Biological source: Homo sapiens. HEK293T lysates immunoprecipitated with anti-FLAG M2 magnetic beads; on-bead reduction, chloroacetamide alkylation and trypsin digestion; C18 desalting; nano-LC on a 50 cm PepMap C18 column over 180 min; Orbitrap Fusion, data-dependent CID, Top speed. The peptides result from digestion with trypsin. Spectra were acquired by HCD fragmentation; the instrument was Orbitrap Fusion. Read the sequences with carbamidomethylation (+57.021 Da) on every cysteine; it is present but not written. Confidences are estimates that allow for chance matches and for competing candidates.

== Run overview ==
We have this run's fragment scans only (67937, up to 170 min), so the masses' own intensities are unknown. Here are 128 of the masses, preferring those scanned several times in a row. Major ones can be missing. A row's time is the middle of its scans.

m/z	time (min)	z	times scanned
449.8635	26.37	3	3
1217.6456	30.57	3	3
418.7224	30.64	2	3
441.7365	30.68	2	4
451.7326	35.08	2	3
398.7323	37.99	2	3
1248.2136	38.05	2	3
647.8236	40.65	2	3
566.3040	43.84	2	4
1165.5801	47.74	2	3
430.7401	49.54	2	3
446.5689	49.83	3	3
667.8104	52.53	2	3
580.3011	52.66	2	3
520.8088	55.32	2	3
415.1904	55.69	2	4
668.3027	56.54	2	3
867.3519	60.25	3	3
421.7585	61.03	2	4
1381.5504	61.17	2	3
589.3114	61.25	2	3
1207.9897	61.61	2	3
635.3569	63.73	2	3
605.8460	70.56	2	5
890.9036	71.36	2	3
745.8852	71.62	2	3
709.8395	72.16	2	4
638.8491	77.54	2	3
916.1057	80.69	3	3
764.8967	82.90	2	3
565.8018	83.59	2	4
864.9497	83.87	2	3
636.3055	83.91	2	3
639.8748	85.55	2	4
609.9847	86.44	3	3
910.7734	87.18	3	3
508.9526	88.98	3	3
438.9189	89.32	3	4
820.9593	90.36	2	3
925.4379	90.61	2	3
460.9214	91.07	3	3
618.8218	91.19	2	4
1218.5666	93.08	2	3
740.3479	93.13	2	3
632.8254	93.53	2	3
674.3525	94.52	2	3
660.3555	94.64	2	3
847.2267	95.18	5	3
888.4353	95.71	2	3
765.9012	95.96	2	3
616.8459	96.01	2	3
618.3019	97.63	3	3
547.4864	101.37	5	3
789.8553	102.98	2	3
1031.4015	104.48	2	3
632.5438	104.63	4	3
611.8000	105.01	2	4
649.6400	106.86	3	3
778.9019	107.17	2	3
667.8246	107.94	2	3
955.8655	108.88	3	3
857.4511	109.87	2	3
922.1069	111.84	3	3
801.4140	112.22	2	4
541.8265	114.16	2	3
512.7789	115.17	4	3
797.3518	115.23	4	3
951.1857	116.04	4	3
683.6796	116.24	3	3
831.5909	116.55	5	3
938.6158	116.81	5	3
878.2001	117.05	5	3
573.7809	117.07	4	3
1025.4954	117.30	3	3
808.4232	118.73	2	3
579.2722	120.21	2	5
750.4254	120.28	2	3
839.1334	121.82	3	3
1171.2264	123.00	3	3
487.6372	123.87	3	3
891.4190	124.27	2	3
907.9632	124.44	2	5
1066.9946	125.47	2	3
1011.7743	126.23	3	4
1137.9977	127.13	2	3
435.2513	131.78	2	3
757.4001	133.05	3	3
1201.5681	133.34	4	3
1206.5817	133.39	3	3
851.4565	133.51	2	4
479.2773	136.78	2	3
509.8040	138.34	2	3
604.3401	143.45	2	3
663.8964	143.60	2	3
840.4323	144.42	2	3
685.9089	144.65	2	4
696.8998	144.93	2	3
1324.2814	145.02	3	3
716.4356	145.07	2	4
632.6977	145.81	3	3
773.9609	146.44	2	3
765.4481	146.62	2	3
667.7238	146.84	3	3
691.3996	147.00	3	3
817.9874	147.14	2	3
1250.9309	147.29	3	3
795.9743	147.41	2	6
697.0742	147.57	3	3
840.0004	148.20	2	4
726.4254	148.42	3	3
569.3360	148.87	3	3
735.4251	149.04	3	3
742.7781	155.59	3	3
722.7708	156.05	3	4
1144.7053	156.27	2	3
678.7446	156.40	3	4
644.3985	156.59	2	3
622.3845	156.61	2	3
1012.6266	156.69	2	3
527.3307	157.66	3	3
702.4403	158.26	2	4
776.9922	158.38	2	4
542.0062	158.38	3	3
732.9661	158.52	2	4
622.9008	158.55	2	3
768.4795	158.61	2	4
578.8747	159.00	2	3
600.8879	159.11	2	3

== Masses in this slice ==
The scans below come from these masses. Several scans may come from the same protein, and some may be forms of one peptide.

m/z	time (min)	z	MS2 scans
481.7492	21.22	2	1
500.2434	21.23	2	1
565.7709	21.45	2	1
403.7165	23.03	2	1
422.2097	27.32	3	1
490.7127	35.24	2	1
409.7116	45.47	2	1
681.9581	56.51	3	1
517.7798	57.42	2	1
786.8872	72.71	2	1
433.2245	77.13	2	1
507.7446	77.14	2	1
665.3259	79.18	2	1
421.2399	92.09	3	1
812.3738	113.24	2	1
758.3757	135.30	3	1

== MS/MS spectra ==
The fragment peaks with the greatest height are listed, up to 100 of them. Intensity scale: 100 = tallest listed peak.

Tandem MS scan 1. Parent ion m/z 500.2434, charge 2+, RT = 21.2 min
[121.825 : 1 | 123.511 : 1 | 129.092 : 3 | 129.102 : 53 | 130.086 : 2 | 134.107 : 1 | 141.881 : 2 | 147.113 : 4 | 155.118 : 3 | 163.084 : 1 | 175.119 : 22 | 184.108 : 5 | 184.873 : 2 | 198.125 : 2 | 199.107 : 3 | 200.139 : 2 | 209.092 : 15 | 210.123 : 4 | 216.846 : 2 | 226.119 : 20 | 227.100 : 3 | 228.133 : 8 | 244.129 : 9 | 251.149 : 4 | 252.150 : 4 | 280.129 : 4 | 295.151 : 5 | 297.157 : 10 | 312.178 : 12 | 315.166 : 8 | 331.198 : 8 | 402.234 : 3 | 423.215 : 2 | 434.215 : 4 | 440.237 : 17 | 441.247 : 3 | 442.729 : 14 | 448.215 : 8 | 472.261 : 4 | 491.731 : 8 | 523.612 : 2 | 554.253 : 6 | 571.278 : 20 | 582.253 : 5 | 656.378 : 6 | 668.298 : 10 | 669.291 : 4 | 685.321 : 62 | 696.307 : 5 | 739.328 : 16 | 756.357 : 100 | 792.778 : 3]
Peak assignments: 175.119 -> y1 | 200.139 -> internal KA | 226.119 -> b2-H2O | 227.100 -> b2-NH3 | 244.129 -> b2 | 295.151 -> y2-NH3 | 297.157 -> b3-H2O | 312.178 -> y2 | 315.166 -> b3 | 434.215 -> y7-NH3^2+ | 440.237 -> y3 | 442.729 -> y7^2+ | 491.731 -> precursor-NH3^2+ | 554.253 -> y4-NH3 | 571.278 -> y4 | 668.298 -> y5-NH3 | 685.321 -> y5 | 739.328 -> y6-NH3 | 756.357 -> y6
Best candidate: DKANMQHR
How sure: 99%
Could also be: none found
Protein: Heterogeneous nuclear ribonucleoprotein H (HNRNPH1, P31943) (or a close relative)

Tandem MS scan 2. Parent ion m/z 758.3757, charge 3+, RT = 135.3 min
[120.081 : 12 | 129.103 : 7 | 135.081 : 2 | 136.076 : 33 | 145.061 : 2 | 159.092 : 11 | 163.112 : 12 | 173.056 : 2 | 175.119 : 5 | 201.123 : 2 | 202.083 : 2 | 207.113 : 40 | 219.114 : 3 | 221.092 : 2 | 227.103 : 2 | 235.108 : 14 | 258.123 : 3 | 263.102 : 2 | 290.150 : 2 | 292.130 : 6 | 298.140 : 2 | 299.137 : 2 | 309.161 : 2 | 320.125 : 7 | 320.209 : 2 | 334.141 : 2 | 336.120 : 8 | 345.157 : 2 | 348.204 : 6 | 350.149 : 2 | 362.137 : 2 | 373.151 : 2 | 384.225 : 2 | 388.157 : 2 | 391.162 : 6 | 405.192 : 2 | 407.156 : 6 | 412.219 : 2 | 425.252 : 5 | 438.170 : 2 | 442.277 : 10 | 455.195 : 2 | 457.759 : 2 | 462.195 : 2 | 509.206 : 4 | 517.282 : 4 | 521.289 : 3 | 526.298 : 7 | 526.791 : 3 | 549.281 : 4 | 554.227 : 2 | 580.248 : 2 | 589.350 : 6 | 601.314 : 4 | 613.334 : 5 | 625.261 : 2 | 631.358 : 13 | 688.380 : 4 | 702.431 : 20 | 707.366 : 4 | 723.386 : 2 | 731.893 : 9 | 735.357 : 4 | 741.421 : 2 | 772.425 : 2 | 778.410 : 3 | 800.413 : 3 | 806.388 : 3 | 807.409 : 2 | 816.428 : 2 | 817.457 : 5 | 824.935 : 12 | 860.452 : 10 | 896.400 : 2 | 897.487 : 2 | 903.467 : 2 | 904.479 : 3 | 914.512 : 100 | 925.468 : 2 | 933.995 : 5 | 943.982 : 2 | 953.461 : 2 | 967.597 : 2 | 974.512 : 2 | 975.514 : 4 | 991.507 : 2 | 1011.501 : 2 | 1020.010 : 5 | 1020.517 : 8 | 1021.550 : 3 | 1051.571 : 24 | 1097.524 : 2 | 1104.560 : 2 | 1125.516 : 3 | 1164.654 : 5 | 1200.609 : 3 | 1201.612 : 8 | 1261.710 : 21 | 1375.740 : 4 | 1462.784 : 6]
Peak assignments: 120.081 -> Imm-F | 136.076 -> Imm-Y | 145.061 -> internal GD-CO | 159.092 -> Imm-W | 173.056 -> internal GD | 175.119 -> y1 | 202.083 -> internal SN | 207.113 -> a2 | 219.114 -> internal FA | 221.092 -> internal YG | 235.108 -> b2 | 258.123 -> internal AW | 263.102 -> internal DF | 292.130 -> b3 | 299.137 -> internal SNP | 320.125 -> internal GDF | 334.141 -> internal DFA | 336.120 -> internal YGD | 345.157 -> internal AWS | 348.204 -> internal PLH | 350.149 -> internal HPD | 391.162 -> internal GDFA | 405.192 -> internal FAW | 407.156 -> b4 | 412.219 -> internal SNPL | 425.252 -> y4-NH3 | 442.277 -> y4 | 457.759 -> y8^2+ | 517.282 -> y9-H2O^2+ | 554.227 -> b5 | 589.350 -> y5 | 625.261 -> b6 | 631.358 -> y11^2+ | 688.380 -> y12^2+ | 702.431 -> y6 | 723.386 -> y13-NH3^2+ | 731.893 -> y13^2+ | 816.428 -> y14-NH3^2+ | 817.457 -> y7 | 824.935 -> y14^2+ | 860.452 -> y15^2+ | 897.487 -> y8-NH3 | 914.512 -> y8 | 925.468 -> y16-NH3^2+ | 933.995 -> y16^2+ | 991.507 -> y17^2+ | 1011.501 -> y18-NH3^2+ | 1020.010 -> y18^2+ | 1020.517 -> y18^2+ isotope | 1051.571 -> y9 | 1164.654 -> y10 | 1261.710 -> y11 | 1375.740 -> y12 | 1462.784 -> y13
Best candidate: AYGDFAWSNPLHPDIFPGLR
How sure: 99%
Could also be: none found
Protein: Sphingosine-1-phosphate lyase 1 (SGPL1, O95470)

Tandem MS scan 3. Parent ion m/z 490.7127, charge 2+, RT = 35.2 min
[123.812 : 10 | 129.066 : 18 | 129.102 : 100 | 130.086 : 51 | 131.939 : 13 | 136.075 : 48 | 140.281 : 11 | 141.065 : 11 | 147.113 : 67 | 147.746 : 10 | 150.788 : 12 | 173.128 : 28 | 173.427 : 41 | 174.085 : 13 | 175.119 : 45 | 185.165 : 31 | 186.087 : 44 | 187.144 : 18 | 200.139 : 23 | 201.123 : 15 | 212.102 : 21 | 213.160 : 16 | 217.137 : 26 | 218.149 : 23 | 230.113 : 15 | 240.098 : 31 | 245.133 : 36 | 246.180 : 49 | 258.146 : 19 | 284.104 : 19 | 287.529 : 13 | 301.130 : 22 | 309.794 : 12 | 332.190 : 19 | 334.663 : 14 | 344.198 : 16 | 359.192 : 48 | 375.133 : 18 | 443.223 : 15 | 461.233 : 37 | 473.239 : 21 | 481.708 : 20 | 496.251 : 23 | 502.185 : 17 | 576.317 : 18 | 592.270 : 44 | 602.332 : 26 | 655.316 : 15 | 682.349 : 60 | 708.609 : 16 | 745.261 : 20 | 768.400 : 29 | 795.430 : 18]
Peak assignments: 129.102 -> y1-H2O | 130.086 -> y1-NH3 | 147.113 -> y1 | 200.139 -> y2-H2O | 201.123 -> y2-NH3 | 218.149 -> y2 | 230.113 -> a2 | 240.098 -> b2-H2O | 332.190 -> y3 | 375.133 -> internal MEN | 443.223 -> y4-H2O | 461.233 -> y4 | 481.708 -> precursor-H2O^2+ | 592.270 -> y5 | 745.261 -> b6-H2O
Best candidate: QEMMENAK
How sure: 99%
Could also be: none found
Protein: Pre-mRNA-splicing factor CWC25 homolog (CWC25, Q9NXE8)

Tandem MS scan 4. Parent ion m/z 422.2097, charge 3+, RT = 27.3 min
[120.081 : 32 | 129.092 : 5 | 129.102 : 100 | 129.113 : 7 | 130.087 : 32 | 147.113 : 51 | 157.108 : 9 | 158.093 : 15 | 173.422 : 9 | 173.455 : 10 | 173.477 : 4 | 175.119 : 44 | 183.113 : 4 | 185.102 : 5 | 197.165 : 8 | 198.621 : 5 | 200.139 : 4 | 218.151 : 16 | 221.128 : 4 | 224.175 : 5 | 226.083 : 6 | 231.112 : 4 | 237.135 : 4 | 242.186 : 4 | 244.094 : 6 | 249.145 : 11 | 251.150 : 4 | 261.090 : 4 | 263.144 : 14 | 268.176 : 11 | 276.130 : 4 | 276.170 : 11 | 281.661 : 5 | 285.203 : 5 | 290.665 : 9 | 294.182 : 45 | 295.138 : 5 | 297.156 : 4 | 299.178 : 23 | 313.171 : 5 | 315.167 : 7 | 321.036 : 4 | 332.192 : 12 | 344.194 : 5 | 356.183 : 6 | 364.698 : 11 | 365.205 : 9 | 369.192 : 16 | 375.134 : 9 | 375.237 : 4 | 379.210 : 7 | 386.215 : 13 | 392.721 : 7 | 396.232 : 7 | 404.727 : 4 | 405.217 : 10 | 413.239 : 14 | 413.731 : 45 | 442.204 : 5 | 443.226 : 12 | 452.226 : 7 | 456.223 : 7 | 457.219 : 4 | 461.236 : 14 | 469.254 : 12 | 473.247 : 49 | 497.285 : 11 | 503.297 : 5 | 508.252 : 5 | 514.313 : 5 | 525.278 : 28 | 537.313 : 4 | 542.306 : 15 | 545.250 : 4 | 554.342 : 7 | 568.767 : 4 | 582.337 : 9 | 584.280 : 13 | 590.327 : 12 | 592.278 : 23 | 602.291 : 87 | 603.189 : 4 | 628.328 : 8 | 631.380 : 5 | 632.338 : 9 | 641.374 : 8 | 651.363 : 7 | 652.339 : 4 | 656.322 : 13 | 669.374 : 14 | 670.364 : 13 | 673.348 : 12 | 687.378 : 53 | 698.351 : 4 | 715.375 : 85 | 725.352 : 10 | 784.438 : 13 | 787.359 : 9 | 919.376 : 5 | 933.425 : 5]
Compared with scan 3, the neutral mass is about 284.20 Da heavier. Shared peaks include that scan's y1, y2, y3, y4 and y5.
Peak assignments: 129.102 -> y1-H2O | 129.113 -> Imm-R | 130.087 -> y1-NH3 | 147.113 -> y1 | 198.621 -> b3-NH3^2+ | 200.139 -> y2-H2O | 218.151 -> y2 | 263.144 -> b4-NH3^2+ | 268.176 -> b2-NH3 | 285.203 -> b2 | 315.167 -> y3-NH3 | 332.192 -> y3 | 375.134 -> internal MEN | 396.232 -> b3-NH3 | 443.226 -> y4-H2O | 461.236 -> y4 | 514.313 -> a4 | 525.278 -> b4-NH3 | 542.306 -> b4 | 545.250 -> internal RQEM | 568.767 -> y9^2+ | 592.278 -> y5 | 656.322 -> b5-NH3 | 673.348 -> b5 | 787.359 -> b6-NH3 | 933.425 -> b7
Best candidate: KRQEMMENAK
How sure: 99%
Could also be: none found
Protein: Pre-mRNA-splicing factor CWC25 homolog (CWC25, Q9NXE8)
Looks chimeric with: RPSQLSR, 2+, precursor 422.24. Ions: 175.119 -> y1 | 375.237 -> y3 | 469.254 -> b4 | 503.297 -> y4 | 582.337 -> b5 | 590.327 -> y5 | 669.374 -> b6 | 687.378 -> y6

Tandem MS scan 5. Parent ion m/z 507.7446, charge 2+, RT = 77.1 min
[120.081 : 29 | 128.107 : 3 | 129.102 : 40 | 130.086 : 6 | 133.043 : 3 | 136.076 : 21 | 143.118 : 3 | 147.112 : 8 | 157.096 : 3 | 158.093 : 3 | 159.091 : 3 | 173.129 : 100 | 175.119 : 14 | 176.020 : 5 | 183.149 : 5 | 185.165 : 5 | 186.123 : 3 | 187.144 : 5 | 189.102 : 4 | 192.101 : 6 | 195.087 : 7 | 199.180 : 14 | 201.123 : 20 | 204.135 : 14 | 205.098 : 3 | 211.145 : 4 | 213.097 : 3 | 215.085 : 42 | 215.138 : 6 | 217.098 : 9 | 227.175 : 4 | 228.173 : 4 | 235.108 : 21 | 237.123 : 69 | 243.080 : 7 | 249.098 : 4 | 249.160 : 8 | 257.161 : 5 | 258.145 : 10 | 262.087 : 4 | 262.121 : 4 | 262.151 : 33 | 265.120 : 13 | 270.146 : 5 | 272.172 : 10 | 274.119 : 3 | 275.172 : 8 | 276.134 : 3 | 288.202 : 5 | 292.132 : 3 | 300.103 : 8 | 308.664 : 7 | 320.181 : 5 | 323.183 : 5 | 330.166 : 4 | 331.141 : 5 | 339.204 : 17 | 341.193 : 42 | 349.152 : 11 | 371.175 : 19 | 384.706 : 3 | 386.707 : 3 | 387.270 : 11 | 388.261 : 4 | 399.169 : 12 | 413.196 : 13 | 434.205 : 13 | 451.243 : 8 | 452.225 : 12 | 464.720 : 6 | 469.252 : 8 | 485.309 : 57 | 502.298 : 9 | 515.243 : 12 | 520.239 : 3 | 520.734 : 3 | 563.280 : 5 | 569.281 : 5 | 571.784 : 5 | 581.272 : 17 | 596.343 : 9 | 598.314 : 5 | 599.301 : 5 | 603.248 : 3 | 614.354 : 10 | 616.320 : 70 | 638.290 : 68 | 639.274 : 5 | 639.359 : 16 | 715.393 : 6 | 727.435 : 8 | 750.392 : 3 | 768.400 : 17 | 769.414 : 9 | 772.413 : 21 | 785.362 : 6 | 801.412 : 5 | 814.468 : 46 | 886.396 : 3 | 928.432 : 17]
Peak assignments: 129.102 -> y1-H2O | 130.086 -> y1-NH3 | 147.112 -> y1 | 186.123 -> b2 | 323.183 -> y3-H2O | 341.193 -> y3 | 451.243 -> y4-H2O | 452.225 -> y4-NH3 | 469.252 -> y4
Best candidate: KGMDNQGHK
How sure: 90%
Could also be: none found
Protein: Transcriptional regulator ATRX (ATRX, P46100)
Looks chimeric with: SISLEPLQK, 2+, precursor 507.80. Ions: 201.123 -> b2 | 275.172 -> y2 | 485.309 -> y4 | 614.354 -> y5 | 727.435 -> y6 | 814.468 -> y7

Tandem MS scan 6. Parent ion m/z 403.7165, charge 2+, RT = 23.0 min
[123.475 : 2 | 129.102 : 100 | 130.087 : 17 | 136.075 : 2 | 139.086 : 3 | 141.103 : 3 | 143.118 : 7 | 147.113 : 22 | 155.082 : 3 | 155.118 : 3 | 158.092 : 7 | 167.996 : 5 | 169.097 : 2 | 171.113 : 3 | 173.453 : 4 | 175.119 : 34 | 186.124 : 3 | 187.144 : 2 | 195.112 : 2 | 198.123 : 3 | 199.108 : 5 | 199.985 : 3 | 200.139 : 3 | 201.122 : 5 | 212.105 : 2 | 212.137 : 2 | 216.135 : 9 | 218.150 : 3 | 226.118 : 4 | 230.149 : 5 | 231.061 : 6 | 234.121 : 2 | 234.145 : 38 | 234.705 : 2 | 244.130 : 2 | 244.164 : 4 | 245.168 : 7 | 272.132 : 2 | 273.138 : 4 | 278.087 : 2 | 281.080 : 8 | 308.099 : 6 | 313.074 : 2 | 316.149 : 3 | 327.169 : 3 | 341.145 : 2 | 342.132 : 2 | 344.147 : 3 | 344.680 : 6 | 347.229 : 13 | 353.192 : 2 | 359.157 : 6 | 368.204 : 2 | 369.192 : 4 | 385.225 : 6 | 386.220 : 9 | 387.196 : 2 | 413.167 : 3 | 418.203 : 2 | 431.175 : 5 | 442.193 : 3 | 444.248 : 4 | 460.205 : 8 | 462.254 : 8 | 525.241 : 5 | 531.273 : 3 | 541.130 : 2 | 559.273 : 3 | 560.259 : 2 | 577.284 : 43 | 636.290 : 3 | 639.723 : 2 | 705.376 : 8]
Peak assignments: 129.102 -> y1-H2O | 130.087 -> y1-NH3 | 147.113 -> y1 | 212.137 -> b2-H2O | 216.135 -> y2-H2O | 230.149 -> b2 | 234.145 -> y2 | 316.149 -> internal DIS | 327.169 -> b3-H2O | 344.147 -> internal DDI | 344.680 -> y6-NH3^2+ | 347.229 -> y3 | 353.192 -> y6^2+ | 359.157 -> internal KDD | 431.175 -> internal DDIS | 442.193 -> b4-H2O | 444.248 -> y4-H2O | 460.205 -> b4 | 462.254 -> y4 | 559.273 -> y5-H2O | 560.259 -> y5-NH3 | 577.284 -> y5 | 705.376 -> y6
Best candidate: TKDDISK
How sure: 99%
Could also be: none found
Protein: Sphingosine-1-phosphate lyase 1 (SGPL1, O95470)

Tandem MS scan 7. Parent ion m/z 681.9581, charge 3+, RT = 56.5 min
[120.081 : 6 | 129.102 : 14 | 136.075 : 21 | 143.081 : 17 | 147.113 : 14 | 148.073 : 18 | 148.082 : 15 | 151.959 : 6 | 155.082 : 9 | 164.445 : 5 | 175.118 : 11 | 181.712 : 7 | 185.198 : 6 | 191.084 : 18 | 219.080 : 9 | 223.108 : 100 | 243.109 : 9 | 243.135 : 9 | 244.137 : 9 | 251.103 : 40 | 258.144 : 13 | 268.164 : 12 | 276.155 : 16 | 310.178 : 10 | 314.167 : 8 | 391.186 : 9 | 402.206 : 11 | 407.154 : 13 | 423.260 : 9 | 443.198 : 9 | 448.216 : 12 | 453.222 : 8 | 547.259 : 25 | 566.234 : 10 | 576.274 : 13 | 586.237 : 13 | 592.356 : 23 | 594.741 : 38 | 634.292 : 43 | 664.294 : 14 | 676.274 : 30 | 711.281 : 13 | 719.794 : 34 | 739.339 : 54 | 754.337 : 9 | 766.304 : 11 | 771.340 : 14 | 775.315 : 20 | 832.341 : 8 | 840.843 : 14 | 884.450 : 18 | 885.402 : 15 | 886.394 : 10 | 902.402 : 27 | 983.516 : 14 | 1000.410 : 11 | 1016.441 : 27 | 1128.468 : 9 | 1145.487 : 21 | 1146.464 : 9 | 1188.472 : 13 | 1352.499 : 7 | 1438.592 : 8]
Peak assignments: 136.075 -> Imm-Y | 175.118 -> y1 | 223.108 -> a2 | 243.109 -> internal NQ | 244.137 -> y2-H2O | 251.103 -> b2 | 443.198 -> y10^2+ | 547.259 -> y7 | 566.234 -> y12^2+ | 586.237 -> y13-NH3^2+ | 594.741 -> y13^2+ | 634.292 -> y8 | 676.274 -> y14^2+ | 711.281 -> y15-NH3^2+ | 719.794 -> y15^2+ | 754.337 -> y9-NH3 | 771.340 -> y9 | 775.315 -> y16-NH3^2+ | 832.341 -> y17-NH3^2+ | 840.843 -> y17^2+ | 885.402 -> y10 | 1000.410 -> y11 | 1188.472 -> y13 | 1438.592 -> y15
Best candidate: SYLNQSYGMDNHSGGGGGSR
How sure: 99%
Could also be: none found
Protein: DBIRD complex subunit ZNF326 (ZNF326, Q5BKZ1)

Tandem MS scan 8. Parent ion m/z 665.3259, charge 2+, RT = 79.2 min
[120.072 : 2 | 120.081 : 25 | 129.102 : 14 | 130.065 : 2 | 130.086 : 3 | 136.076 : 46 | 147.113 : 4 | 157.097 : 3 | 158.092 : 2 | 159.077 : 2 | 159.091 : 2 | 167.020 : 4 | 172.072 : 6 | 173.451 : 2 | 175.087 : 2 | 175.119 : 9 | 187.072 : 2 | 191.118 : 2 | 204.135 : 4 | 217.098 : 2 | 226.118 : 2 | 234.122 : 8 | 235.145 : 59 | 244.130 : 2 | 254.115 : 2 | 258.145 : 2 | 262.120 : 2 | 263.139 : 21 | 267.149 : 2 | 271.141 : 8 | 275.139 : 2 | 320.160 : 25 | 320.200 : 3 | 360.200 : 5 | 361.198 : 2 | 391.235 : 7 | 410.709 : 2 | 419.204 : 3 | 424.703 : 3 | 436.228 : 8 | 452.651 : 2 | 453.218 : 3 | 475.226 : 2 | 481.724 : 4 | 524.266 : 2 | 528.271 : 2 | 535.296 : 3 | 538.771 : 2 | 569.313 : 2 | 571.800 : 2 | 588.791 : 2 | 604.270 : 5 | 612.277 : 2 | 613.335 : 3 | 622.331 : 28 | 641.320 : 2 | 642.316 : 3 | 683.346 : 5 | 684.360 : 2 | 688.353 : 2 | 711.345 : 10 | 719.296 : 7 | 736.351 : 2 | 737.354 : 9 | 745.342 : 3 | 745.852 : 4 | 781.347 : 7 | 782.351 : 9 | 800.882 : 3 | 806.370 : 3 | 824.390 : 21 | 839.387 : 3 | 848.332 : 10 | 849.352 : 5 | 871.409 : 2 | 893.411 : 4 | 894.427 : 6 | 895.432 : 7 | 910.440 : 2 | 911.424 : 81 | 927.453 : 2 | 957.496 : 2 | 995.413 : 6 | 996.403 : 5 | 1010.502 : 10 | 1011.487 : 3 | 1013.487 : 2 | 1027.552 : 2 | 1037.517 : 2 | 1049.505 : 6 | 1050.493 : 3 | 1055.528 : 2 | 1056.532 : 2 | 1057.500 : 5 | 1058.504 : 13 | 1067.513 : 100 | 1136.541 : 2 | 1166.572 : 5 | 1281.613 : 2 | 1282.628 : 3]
Peak assignments: 120.081 -> Imm-F | 129.102 -> internal VG-CO | 136.076 -> Imm-Y | 157.097 -> internal VG | 158.092 -> y1-NH3 | 175.119 -> y1 | 226.118 -> internal GVS-H2O | 235.145 -> a2 | 244.130 -> internal GVS | 262.120 -> internal GGF | 263.139 -> b2 | 320.160 -> b3 | 361.198 -> y3-H2O | 419.204 -> y4-NH3 | 436.228 -> y4 | 535.296 -> y5 | 622.331 -> y6 | 737.354 -> y7 | 824.390 -> y8 | 893.411 -> y9-H2O | 894.427 -> b9 | 911.424 -> y9 | 1049.505 -> y11-H2O | 1050.493 -> y11-NH3 | 1067.513 -> y11 | 1166.572 -> y12
Best candidate: YVGVSSDSVGGFR
How sure: 99%
Could also be: none found
Protein: Clathrin interactor 1 (CLINT1, Q14677)

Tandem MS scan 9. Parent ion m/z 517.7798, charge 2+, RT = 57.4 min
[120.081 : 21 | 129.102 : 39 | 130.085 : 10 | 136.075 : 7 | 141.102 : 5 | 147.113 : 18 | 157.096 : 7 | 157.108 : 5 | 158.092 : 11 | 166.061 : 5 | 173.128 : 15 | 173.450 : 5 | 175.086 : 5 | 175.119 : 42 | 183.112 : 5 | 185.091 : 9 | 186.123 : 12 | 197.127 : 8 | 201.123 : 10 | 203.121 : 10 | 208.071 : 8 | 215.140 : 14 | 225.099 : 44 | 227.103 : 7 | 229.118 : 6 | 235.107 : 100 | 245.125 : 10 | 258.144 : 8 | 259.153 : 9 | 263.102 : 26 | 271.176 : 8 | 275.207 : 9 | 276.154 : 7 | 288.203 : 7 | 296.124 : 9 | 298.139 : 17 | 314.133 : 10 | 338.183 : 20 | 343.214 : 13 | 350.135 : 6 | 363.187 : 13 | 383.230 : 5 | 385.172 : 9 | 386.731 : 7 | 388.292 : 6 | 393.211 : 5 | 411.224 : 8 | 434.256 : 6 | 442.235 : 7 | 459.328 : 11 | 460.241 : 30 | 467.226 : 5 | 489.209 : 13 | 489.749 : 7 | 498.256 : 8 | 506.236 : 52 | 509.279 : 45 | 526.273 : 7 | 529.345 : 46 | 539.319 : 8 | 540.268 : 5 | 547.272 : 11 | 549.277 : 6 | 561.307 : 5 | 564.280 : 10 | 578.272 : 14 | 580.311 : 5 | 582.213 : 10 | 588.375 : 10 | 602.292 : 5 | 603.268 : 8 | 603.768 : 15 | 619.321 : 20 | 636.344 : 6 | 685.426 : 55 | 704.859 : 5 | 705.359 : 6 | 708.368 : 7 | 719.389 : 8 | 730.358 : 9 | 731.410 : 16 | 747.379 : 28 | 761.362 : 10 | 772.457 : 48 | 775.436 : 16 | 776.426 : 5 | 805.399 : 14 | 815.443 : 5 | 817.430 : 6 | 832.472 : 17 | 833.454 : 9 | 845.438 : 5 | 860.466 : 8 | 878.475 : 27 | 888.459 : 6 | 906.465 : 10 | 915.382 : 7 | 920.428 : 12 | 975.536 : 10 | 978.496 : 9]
Peak assignments: 120.081 -> Imm-F | 129.102 -> y1-H2O | 130.085 -> y1-NH3 | 147.113 -> y1 | 235.107 -> a2 | 263.102 -> b2 | 275.207 -> y2 | 296.124 -> internal SPE-H2O | 298.139 -> internal PEA | 314.133 -> internal SPE | 343.214 -> y6^2+ | 350.135 -> b3 | 385.172 -> internal SPEA | 386.731 -> y7^2+ | 388.292 -> y3 | 411.224 -> internal PEAL | 459.328 -> y4 | 539.319 -> internal PEALK | 588.375 -> y5 | 685.426 -> y6 | 772.457 -> y7 | 888.459 -> b8
Best candidate: DFSPEALKK
How sure: 99%
Could also be: none found
Protein: Eukaryotic translation initiation factor 3 subunit H (EIF3H, O15372)
Looks chimeric with: RFSDIQIR, 2+, precursor 517.79. Ions: 175.119 -> y1 | 288.203 -> y2 | 506.236 -> b4 | 529.345 -> y4 | 619.321 -> b5 | 731.410 -> y6 | 747.379 -> b6 | 860.466 -> b7 | 878.475 -> y7

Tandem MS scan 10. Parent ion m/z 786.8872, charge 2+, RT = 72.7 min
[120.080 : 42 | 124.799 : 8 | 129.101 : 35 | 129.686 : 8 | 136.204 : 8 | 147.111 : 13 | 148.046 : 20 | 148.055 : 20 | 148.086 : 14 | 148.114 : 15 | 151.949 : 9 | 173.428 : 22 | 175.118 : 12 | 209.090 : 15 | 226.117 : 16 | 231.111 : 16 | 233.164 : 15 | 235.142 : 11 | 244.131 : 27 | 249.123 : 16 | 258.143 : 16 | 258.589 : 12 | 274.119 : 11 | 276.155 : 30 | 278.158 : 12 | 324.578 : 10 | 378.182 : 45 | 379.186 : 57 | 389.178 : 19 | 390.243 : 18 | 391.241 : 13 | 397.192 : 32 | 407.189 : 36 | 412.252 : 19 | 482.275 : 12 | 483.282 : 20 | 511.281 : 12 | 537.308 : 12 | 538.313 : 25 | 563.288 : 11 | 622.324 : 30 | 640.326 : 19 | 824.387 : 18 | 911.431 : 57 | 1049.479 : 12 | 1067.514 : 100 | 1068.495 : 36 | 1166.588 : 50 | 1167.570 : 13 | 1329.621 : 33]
Relative to scan 8, the neutral mass is about 243.12 Da heavier. Shared peaks include that scan's y1, y6, y8, y9, y11 and y12. Moved by the same mass: that scan's b3 to 563.288 (b5 here).
Peak assignments: 120.080 -> Imm-F | 175.118 -> y1 | 226.117 -> b2-H2O | 244.131 -> b2 | 389.178 -> b3-H2O | 407.189 -> b3 | 563.288 -> b5 | 622.324 -> y6 | 824.387 -> y8 | 911.431 -> y9 | 1067.514 -> y11 | 1166.588 -> y12 | 1329.621 -> y13
Best candidate: DKYVGVSSDSVGGFR
How sure: 99%
Could also be: none found
Protein: Clathrin interactor 1 (CLINT1, Q14677)

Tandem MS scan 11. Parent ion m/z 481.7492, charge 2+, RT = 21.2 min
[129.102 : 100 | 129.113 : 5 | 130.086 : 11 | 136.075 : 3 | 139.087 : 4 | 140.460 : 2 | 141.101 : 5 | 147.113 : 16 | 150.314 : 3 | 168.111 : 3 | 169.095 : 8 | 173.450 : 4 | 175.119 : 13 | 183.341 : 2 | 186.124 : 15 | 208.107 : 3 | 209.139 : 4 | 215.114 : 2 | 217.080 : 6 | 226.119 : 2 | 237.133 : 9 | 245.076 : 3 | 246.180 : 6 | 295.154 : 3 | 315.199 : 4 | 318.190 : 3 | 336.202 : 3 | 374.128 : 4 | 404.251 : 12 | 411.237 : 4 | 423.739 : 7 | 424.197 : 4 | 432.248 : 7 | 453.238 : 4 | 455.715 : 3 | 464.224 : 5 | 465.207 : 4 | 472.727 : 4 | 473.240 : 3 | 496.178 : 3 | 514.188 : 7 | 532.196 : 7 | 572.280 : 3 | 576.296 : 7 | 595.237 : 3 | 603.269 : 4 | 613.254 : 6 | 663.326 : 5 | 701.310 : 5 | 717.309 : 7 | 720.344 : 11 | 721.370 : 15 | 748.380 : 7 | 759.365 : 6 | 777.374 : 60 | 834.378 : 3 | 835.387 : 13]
Peak assignments: 129.102 -> y1-H2O | 130.086 -> y1-NH3 | 147.113 -> y1 | 168.111 -> b2-H2O | 169.095 -> b2-NH3 | 186.124 -> b2 | 226.119 -> b3-NH3 | 246.180 -> y2 | 404.251 -> y4 | 453.238 -> y10^2+ | 473.240 -> precursor-NH3^2+ | 576.296 -> y6 | 663.326 -> y7 | 717.309 -> b9 | 720.344 -> y8 | 759.365 -> y9-H2O | 777.374 -> y9
Best candidate: GKGGSGDSAVK
How sure: 99%
Could also be: none found
Protein: Eukaryotic translation initiation factor 3 subunit H (EIF3H, O15372)

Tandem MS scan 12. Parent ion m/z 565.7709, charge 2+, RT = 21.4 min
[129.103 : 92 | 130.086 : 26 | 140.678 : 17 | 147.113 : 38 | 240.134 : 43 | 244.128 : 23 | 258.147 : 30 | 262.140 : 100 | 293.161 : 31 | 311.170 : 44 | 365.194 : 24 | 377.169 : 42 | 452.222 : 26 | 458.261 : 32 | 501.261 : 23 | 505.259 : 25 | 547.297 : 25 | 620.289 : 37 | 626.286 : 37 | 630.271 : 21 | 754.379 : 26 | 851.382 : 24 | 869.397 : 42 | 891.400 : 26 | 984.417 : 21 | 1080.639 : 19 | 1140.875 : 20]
Peak assignments: 129.103 -> y1-H2O | 130.086 -> y1-NH3 | 147.113 -> y1 | 244.128 -> y2-H2O | 262.140 -> y2 | 377.169 -> y3 | 754.379 -> b7 | 851.382 -> b8-H2O | 869.397 -> b8 | 984.417 -> b9
Best candidate: KLNDADPDDK
How sure: 85%
Could also be: none found
Protein: Serine/threonine-protein kinase PRP4 homolog (PRP4K, Q13523)

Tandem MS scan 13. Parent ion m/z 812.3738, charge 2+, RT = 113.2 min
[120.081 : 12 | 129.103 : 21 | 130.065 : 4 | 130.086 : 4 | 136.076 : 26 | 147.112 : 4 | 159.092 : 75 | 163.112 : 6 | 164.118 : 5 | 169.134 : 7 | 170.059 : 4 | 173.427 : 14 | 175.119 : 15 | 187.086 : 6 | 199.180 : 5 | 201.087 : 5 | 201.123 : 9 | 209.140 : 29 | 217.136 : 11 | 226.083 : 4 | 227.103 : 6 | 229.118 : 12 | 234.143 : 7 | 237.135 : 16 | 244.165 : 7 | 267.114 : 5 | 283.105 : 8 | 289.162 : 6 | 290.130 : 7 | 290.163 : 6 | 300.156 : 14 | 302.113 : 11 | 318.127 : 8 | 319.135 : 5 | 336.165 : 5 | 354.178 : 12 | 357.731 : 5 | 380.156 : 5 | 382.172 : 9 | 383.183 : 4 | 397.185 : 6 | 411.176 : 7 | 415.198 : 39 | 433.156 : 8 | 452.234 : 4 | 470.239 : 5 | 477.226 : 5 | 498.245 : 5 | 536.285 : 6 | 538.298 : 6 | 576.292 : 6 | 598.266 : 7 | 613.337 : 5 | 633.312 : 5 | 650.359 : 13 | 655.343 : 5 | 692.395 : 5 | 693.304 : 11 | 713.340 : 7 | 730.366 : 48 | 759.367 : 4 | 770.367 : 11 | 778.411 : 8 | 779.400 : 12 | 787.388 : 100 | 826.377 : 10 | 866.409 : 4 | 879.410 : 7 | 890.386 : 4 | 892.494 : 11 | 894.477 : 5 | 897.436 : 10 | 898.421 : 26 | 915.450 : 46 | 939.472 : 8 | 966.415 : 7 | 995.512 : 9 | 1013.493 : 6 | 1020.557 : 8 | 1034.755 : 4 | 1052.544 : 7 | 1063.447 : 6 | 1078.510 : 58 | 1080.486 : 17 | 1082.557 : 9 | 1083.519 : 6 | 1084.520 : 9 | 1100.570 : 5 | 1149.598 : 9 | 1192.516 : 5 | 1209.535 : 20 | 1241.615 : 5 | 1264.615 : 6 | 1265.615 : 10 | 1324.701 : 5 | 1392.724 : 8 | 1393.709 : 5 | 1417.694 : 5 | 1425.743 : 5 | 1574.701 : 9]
Peak assignments: 136.076 -> Imm-Y | 159.092 -> Imm-W | 175.119 -> y1 | 201.123 -> a2 | 229.118 -> b2 | 289.162 -> y2 | 290.130 -> internal WM-CO | 302.113 -> internal DW | 318.127 -> internal WM | 397.185 -> b3-H2O | 415.198 -> b3 | 433.156 -> internal DWM | 576.292 -> y5 | 633.312 -> y6 | 713.340 -> y7-NH3 | 730.366 -> y7 | 770.367 -> y8-NH3 | 787.388 -> y8 | 898.421 -> y9-NH3 | 915.450 -> y9 | 1078.510 -> y10 | 1192.516 -> y11-NH3 | 1209.535 -> y11
Best candidate: LDWMYQGPGGMVNR
How sure: 99%
Could also be: none found
Protein: Pre-mRNA-splicing factor CWC25 homolog (CWC25, Q9NXE8)
Looks chimeric with: HVAEVLEYTKDEQLESLFQR, 3+, precursor 812.08. Ions: 237.135 -> b2 | 536.285 -> b5 | 650.359 -> y5 | 778.411 -> b7 | 779.400 -> y6 | 892.494 -> y7 | 1264.615 -> y10

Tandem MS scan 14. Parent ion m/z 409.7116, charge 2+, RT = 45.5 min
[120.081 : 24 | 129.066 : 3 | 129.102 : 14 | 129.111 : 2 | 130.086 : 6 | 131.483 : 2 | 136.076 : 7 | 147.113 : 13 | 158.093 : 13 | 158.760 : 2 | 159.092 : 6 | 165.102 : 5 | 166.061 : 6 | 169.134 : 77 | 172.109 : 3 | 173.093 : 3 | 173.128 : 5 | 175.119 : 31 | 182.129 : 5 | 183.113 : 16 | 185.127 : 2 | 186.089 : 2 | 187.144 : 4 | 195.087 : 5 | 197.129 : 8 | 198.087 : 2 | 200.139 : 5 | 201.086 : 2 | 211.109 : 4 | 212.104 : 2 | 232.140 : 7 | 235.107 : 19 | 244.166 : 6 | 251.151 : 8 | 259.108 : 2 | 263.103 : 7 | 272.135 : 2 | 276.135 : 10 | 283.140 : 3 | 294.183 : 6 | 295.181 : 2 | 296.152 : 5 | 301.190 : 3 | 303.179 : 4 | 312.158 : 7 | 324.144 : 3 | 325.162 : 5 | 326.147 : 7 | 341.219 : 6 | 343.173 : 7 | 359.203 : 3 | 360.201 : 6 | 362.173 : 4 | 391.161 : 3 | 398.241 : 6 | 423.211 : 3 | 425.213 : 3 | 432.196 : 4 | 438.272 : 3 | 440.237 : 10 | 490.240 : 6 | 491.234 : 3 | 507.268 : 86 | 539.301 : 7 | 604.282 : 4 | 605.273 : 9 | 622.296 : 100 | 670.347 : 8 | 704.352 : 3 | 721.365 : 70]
Peak assignments: 120.081 -> Imm-F | 158.093 -> y1-NH3 | 169.134 -> a2 | 175.119 -> y1 | 186.089 -> internal QG | 197.129 -> b2 | 232.140 -> y2 | 235.107 -> internal DF-CO | 263.103 -> internal DF | 276.135 -> internal FQ | 312.158 -> b3 | 343.173 -> y3-NH3 | 360.201 -> y3 | 362.173 -> internal VDF | 391.161 -> internal DFQ | 490.240 -> y4-NH3 | 507.268 -> y4 | 604.282 -> y5-H2O | 605.273 -> y5-NH3 | 622.296 -> y5 | 721.365 -> y6
Best candidate: PVDFQGR
How sure: 99%
Could also be: none found
Protein: Heterogeneous nuclear ribonucleoprotein H (HNRNPH1, P31943) (or a close relative)

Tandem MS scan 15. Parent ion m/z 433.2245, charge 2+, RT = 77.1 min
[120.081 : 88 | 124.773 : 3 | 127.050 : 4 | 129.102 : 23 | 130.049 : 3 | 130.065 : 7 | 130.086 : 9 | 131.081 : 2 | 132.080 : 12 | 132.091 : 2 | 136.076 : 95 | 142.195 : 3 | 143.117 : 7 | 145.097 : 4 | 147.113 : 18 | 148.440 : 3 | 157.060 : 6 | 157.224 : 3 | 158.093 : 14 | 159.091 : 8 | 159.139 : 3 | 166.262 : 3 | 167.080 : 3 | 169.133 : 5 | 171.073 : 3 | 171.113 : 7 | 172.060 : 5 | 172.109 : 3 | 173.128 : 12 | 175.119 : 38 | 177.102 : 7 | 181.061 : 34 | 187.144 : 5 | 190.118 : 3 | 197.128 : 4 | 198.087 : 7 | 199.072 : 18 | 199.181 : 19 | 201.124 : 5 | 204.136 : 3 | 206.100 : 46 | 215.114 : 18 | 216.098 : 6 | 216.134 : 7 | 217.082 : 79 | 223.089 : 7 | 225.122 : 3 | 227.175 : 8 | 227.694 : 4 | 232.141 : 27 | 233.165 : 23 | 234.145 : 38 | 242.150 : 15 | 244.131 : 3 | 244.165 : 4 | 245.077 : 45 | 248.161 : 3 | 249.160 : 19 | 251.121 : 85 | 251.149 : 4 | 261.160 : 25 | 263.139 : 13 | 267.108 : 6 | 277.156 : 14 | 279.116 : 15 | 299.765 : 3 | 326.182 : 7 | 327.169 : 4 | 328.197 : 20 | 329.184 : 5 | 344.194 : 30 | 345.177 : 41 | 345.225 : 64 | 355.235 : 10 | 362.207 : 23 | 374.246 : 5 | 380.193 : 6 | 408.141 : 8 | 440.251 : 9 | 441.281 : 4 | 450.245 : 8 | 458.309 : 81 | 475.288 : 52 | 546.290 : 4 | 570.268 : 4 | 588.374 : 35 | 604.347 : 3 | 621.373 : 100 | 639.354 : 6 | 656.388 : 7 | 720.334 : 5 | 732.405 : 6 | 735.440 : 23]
Peak assignments: 136.076 -> Imm-Y | 158.093 -> y1-NH3 | 175.119 -> y1 | 215.114 -> y2-NH3 | 217.082 -> a2 | 232.141 -> y2 | 245.077 -> b2 | 328.197 -> y3-NH3 | 345.225 -> y3 | 408.141 -> b3 | 441.281 -> y4-NH3 | 458.309 -> y4 | 604.347 -> y5-NH3 | 621.373 -> y5 | 732.405 -> y6-H2O
Best candidate: DEYLLGR
How sure: 98%
Could also be: none found
Protein: Pre-mRNA-splicing factor CWC25 homolog (CWC25, Q9NXE8)

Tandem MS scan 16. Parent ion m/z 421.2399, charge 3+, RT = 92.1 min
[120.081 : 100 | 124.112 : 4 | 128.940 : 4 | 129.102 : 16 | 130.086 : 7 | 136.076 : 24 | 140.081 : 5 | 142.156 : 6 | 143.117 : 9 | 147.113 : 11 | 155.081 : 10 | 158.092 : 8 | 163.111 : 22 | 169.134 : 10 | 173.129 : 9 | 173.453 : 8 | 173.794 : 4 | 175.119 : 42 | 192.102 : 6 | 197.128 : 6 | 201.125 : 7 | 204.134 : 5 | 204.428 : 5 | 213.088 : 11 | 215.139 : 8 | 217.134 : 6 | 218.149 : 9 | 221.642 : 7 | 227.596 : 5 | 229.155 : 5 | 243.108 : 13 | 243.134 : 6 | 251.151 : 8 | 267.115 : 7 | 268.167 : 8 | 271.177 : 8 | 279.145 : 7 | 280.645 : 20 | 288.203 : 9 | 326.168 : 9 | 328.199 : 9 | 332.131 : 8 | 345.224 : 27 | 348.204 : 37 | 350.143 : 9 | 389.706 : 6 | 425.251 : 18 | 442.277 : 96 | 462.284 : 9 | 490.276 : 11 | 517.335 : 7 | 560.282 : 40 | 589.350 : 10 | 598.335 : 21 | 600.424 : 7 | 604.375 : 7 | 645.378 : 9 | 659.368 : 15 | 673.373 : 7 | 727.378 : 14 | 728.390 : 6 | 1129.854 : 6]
Relative to scan 2, the neutral mass is about 1011.41 Da lighter. Recurring here: scan 2's y1, y4 and y5.
Peak assignments: 120.081 -> Imm-F | 155.081 -> internal PG | 158.092 -> y1-NH3 | 175.119 -> y1 | 213.088 -> internal PD | 221.642 -> y4^2+ | 251.151 -> internal LH | 268.167 -> internal PGL | 271.177 -> y2-NH3 | 280.645 -> b5^2+ | 288.203 -> y2 | 326.168 -> internal PDI | 328.199 -> y3-NH3 | 345.224 -> y3 | 348.204 -> b3 | 350.143 -> internal HPD | 425.251 -> y4-NH3 | 442.277 -> y4 | 560.282 -> b5 | 589.350 -> y5 | 673.373 -> b6
Best candidate: PLHPDIFPGLR
How sure: 99%
Could also be: none found
Protein: Sphingosine-1-phosphate lyase 1 (SGPL1, O95470)

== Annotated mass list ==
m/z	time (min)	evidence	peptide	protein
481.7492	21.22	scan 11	GKGGSGDSAVK	EIF3H
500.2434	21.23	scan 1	DKANMQHR	HNRNPH1 (or a close relative)
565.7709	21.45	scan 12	KLNDADPDDK	PRP4K
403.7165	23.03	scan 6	TKDDISK	SGPL1
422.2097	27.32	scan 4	KRQEMMENAK	CWC25
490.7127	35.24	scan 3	QEMMENAK	CWC25
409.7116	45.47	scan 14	PVDFQGR	HNRNPH1 (or a close relative)
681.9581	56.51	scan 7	SYLNQSYGMDNHSGGGGGSR	ZNF326
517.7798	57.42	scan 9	DFSPEALKK	EIF3H
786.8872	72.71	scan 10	DKYVGVSSDSVGGFR	CLINT1
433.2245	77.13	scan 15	DEYLLGR	CWC25
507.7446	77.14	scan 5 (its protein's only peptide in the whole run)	KGMDNQGHK	ATRX (rests on one peptide)
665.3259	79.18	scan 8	YVGVSSDSVGGFR	CLINT1
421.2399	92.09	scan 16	PLHPDIFPGLR	SGPL1
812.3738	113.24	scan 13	LDWMYQGPGGMVNR	CWC25
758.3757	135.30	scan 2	AYGDFAWSNPLHPDIFPGLR	SGPL1

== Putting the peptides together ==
- Scans 1 and 14: 2 peptides of Heterogeneous nuclear ribonucleoprotein H (HNRNPH1, P31943). These scans cover residues 144-150 and 348-355 of its 449 residues. Each could also come from a close relative.
- Scans 2, 6 and 16: 3 peptides of Sphingosine-1-phosphate lyase 1 (SGPL1, O95470). These scans cover residues 95-101 and 163-182 of its 568 residues.
- Scans 3, 4, 13 and 15: 4 peptides of Pre-mRNA-splicing factor CWC25 homolog (CWC25, Q9NXE8). These scans cover residues 70-90 and 344-353 of its 425 residues.
- Scans 8 and 10: 2 peptides of Clathrin interactor 1 (CLINT1, Q14677). These scans cover residues 157-171 of its 625 residues.
- Scans 9 and 11: 2 peptides of Eukaryotic translation initiation factor 3 subunit H (EIF3H, O15372). These scans cover residues 27-37 and 181-189 of its 352 residues.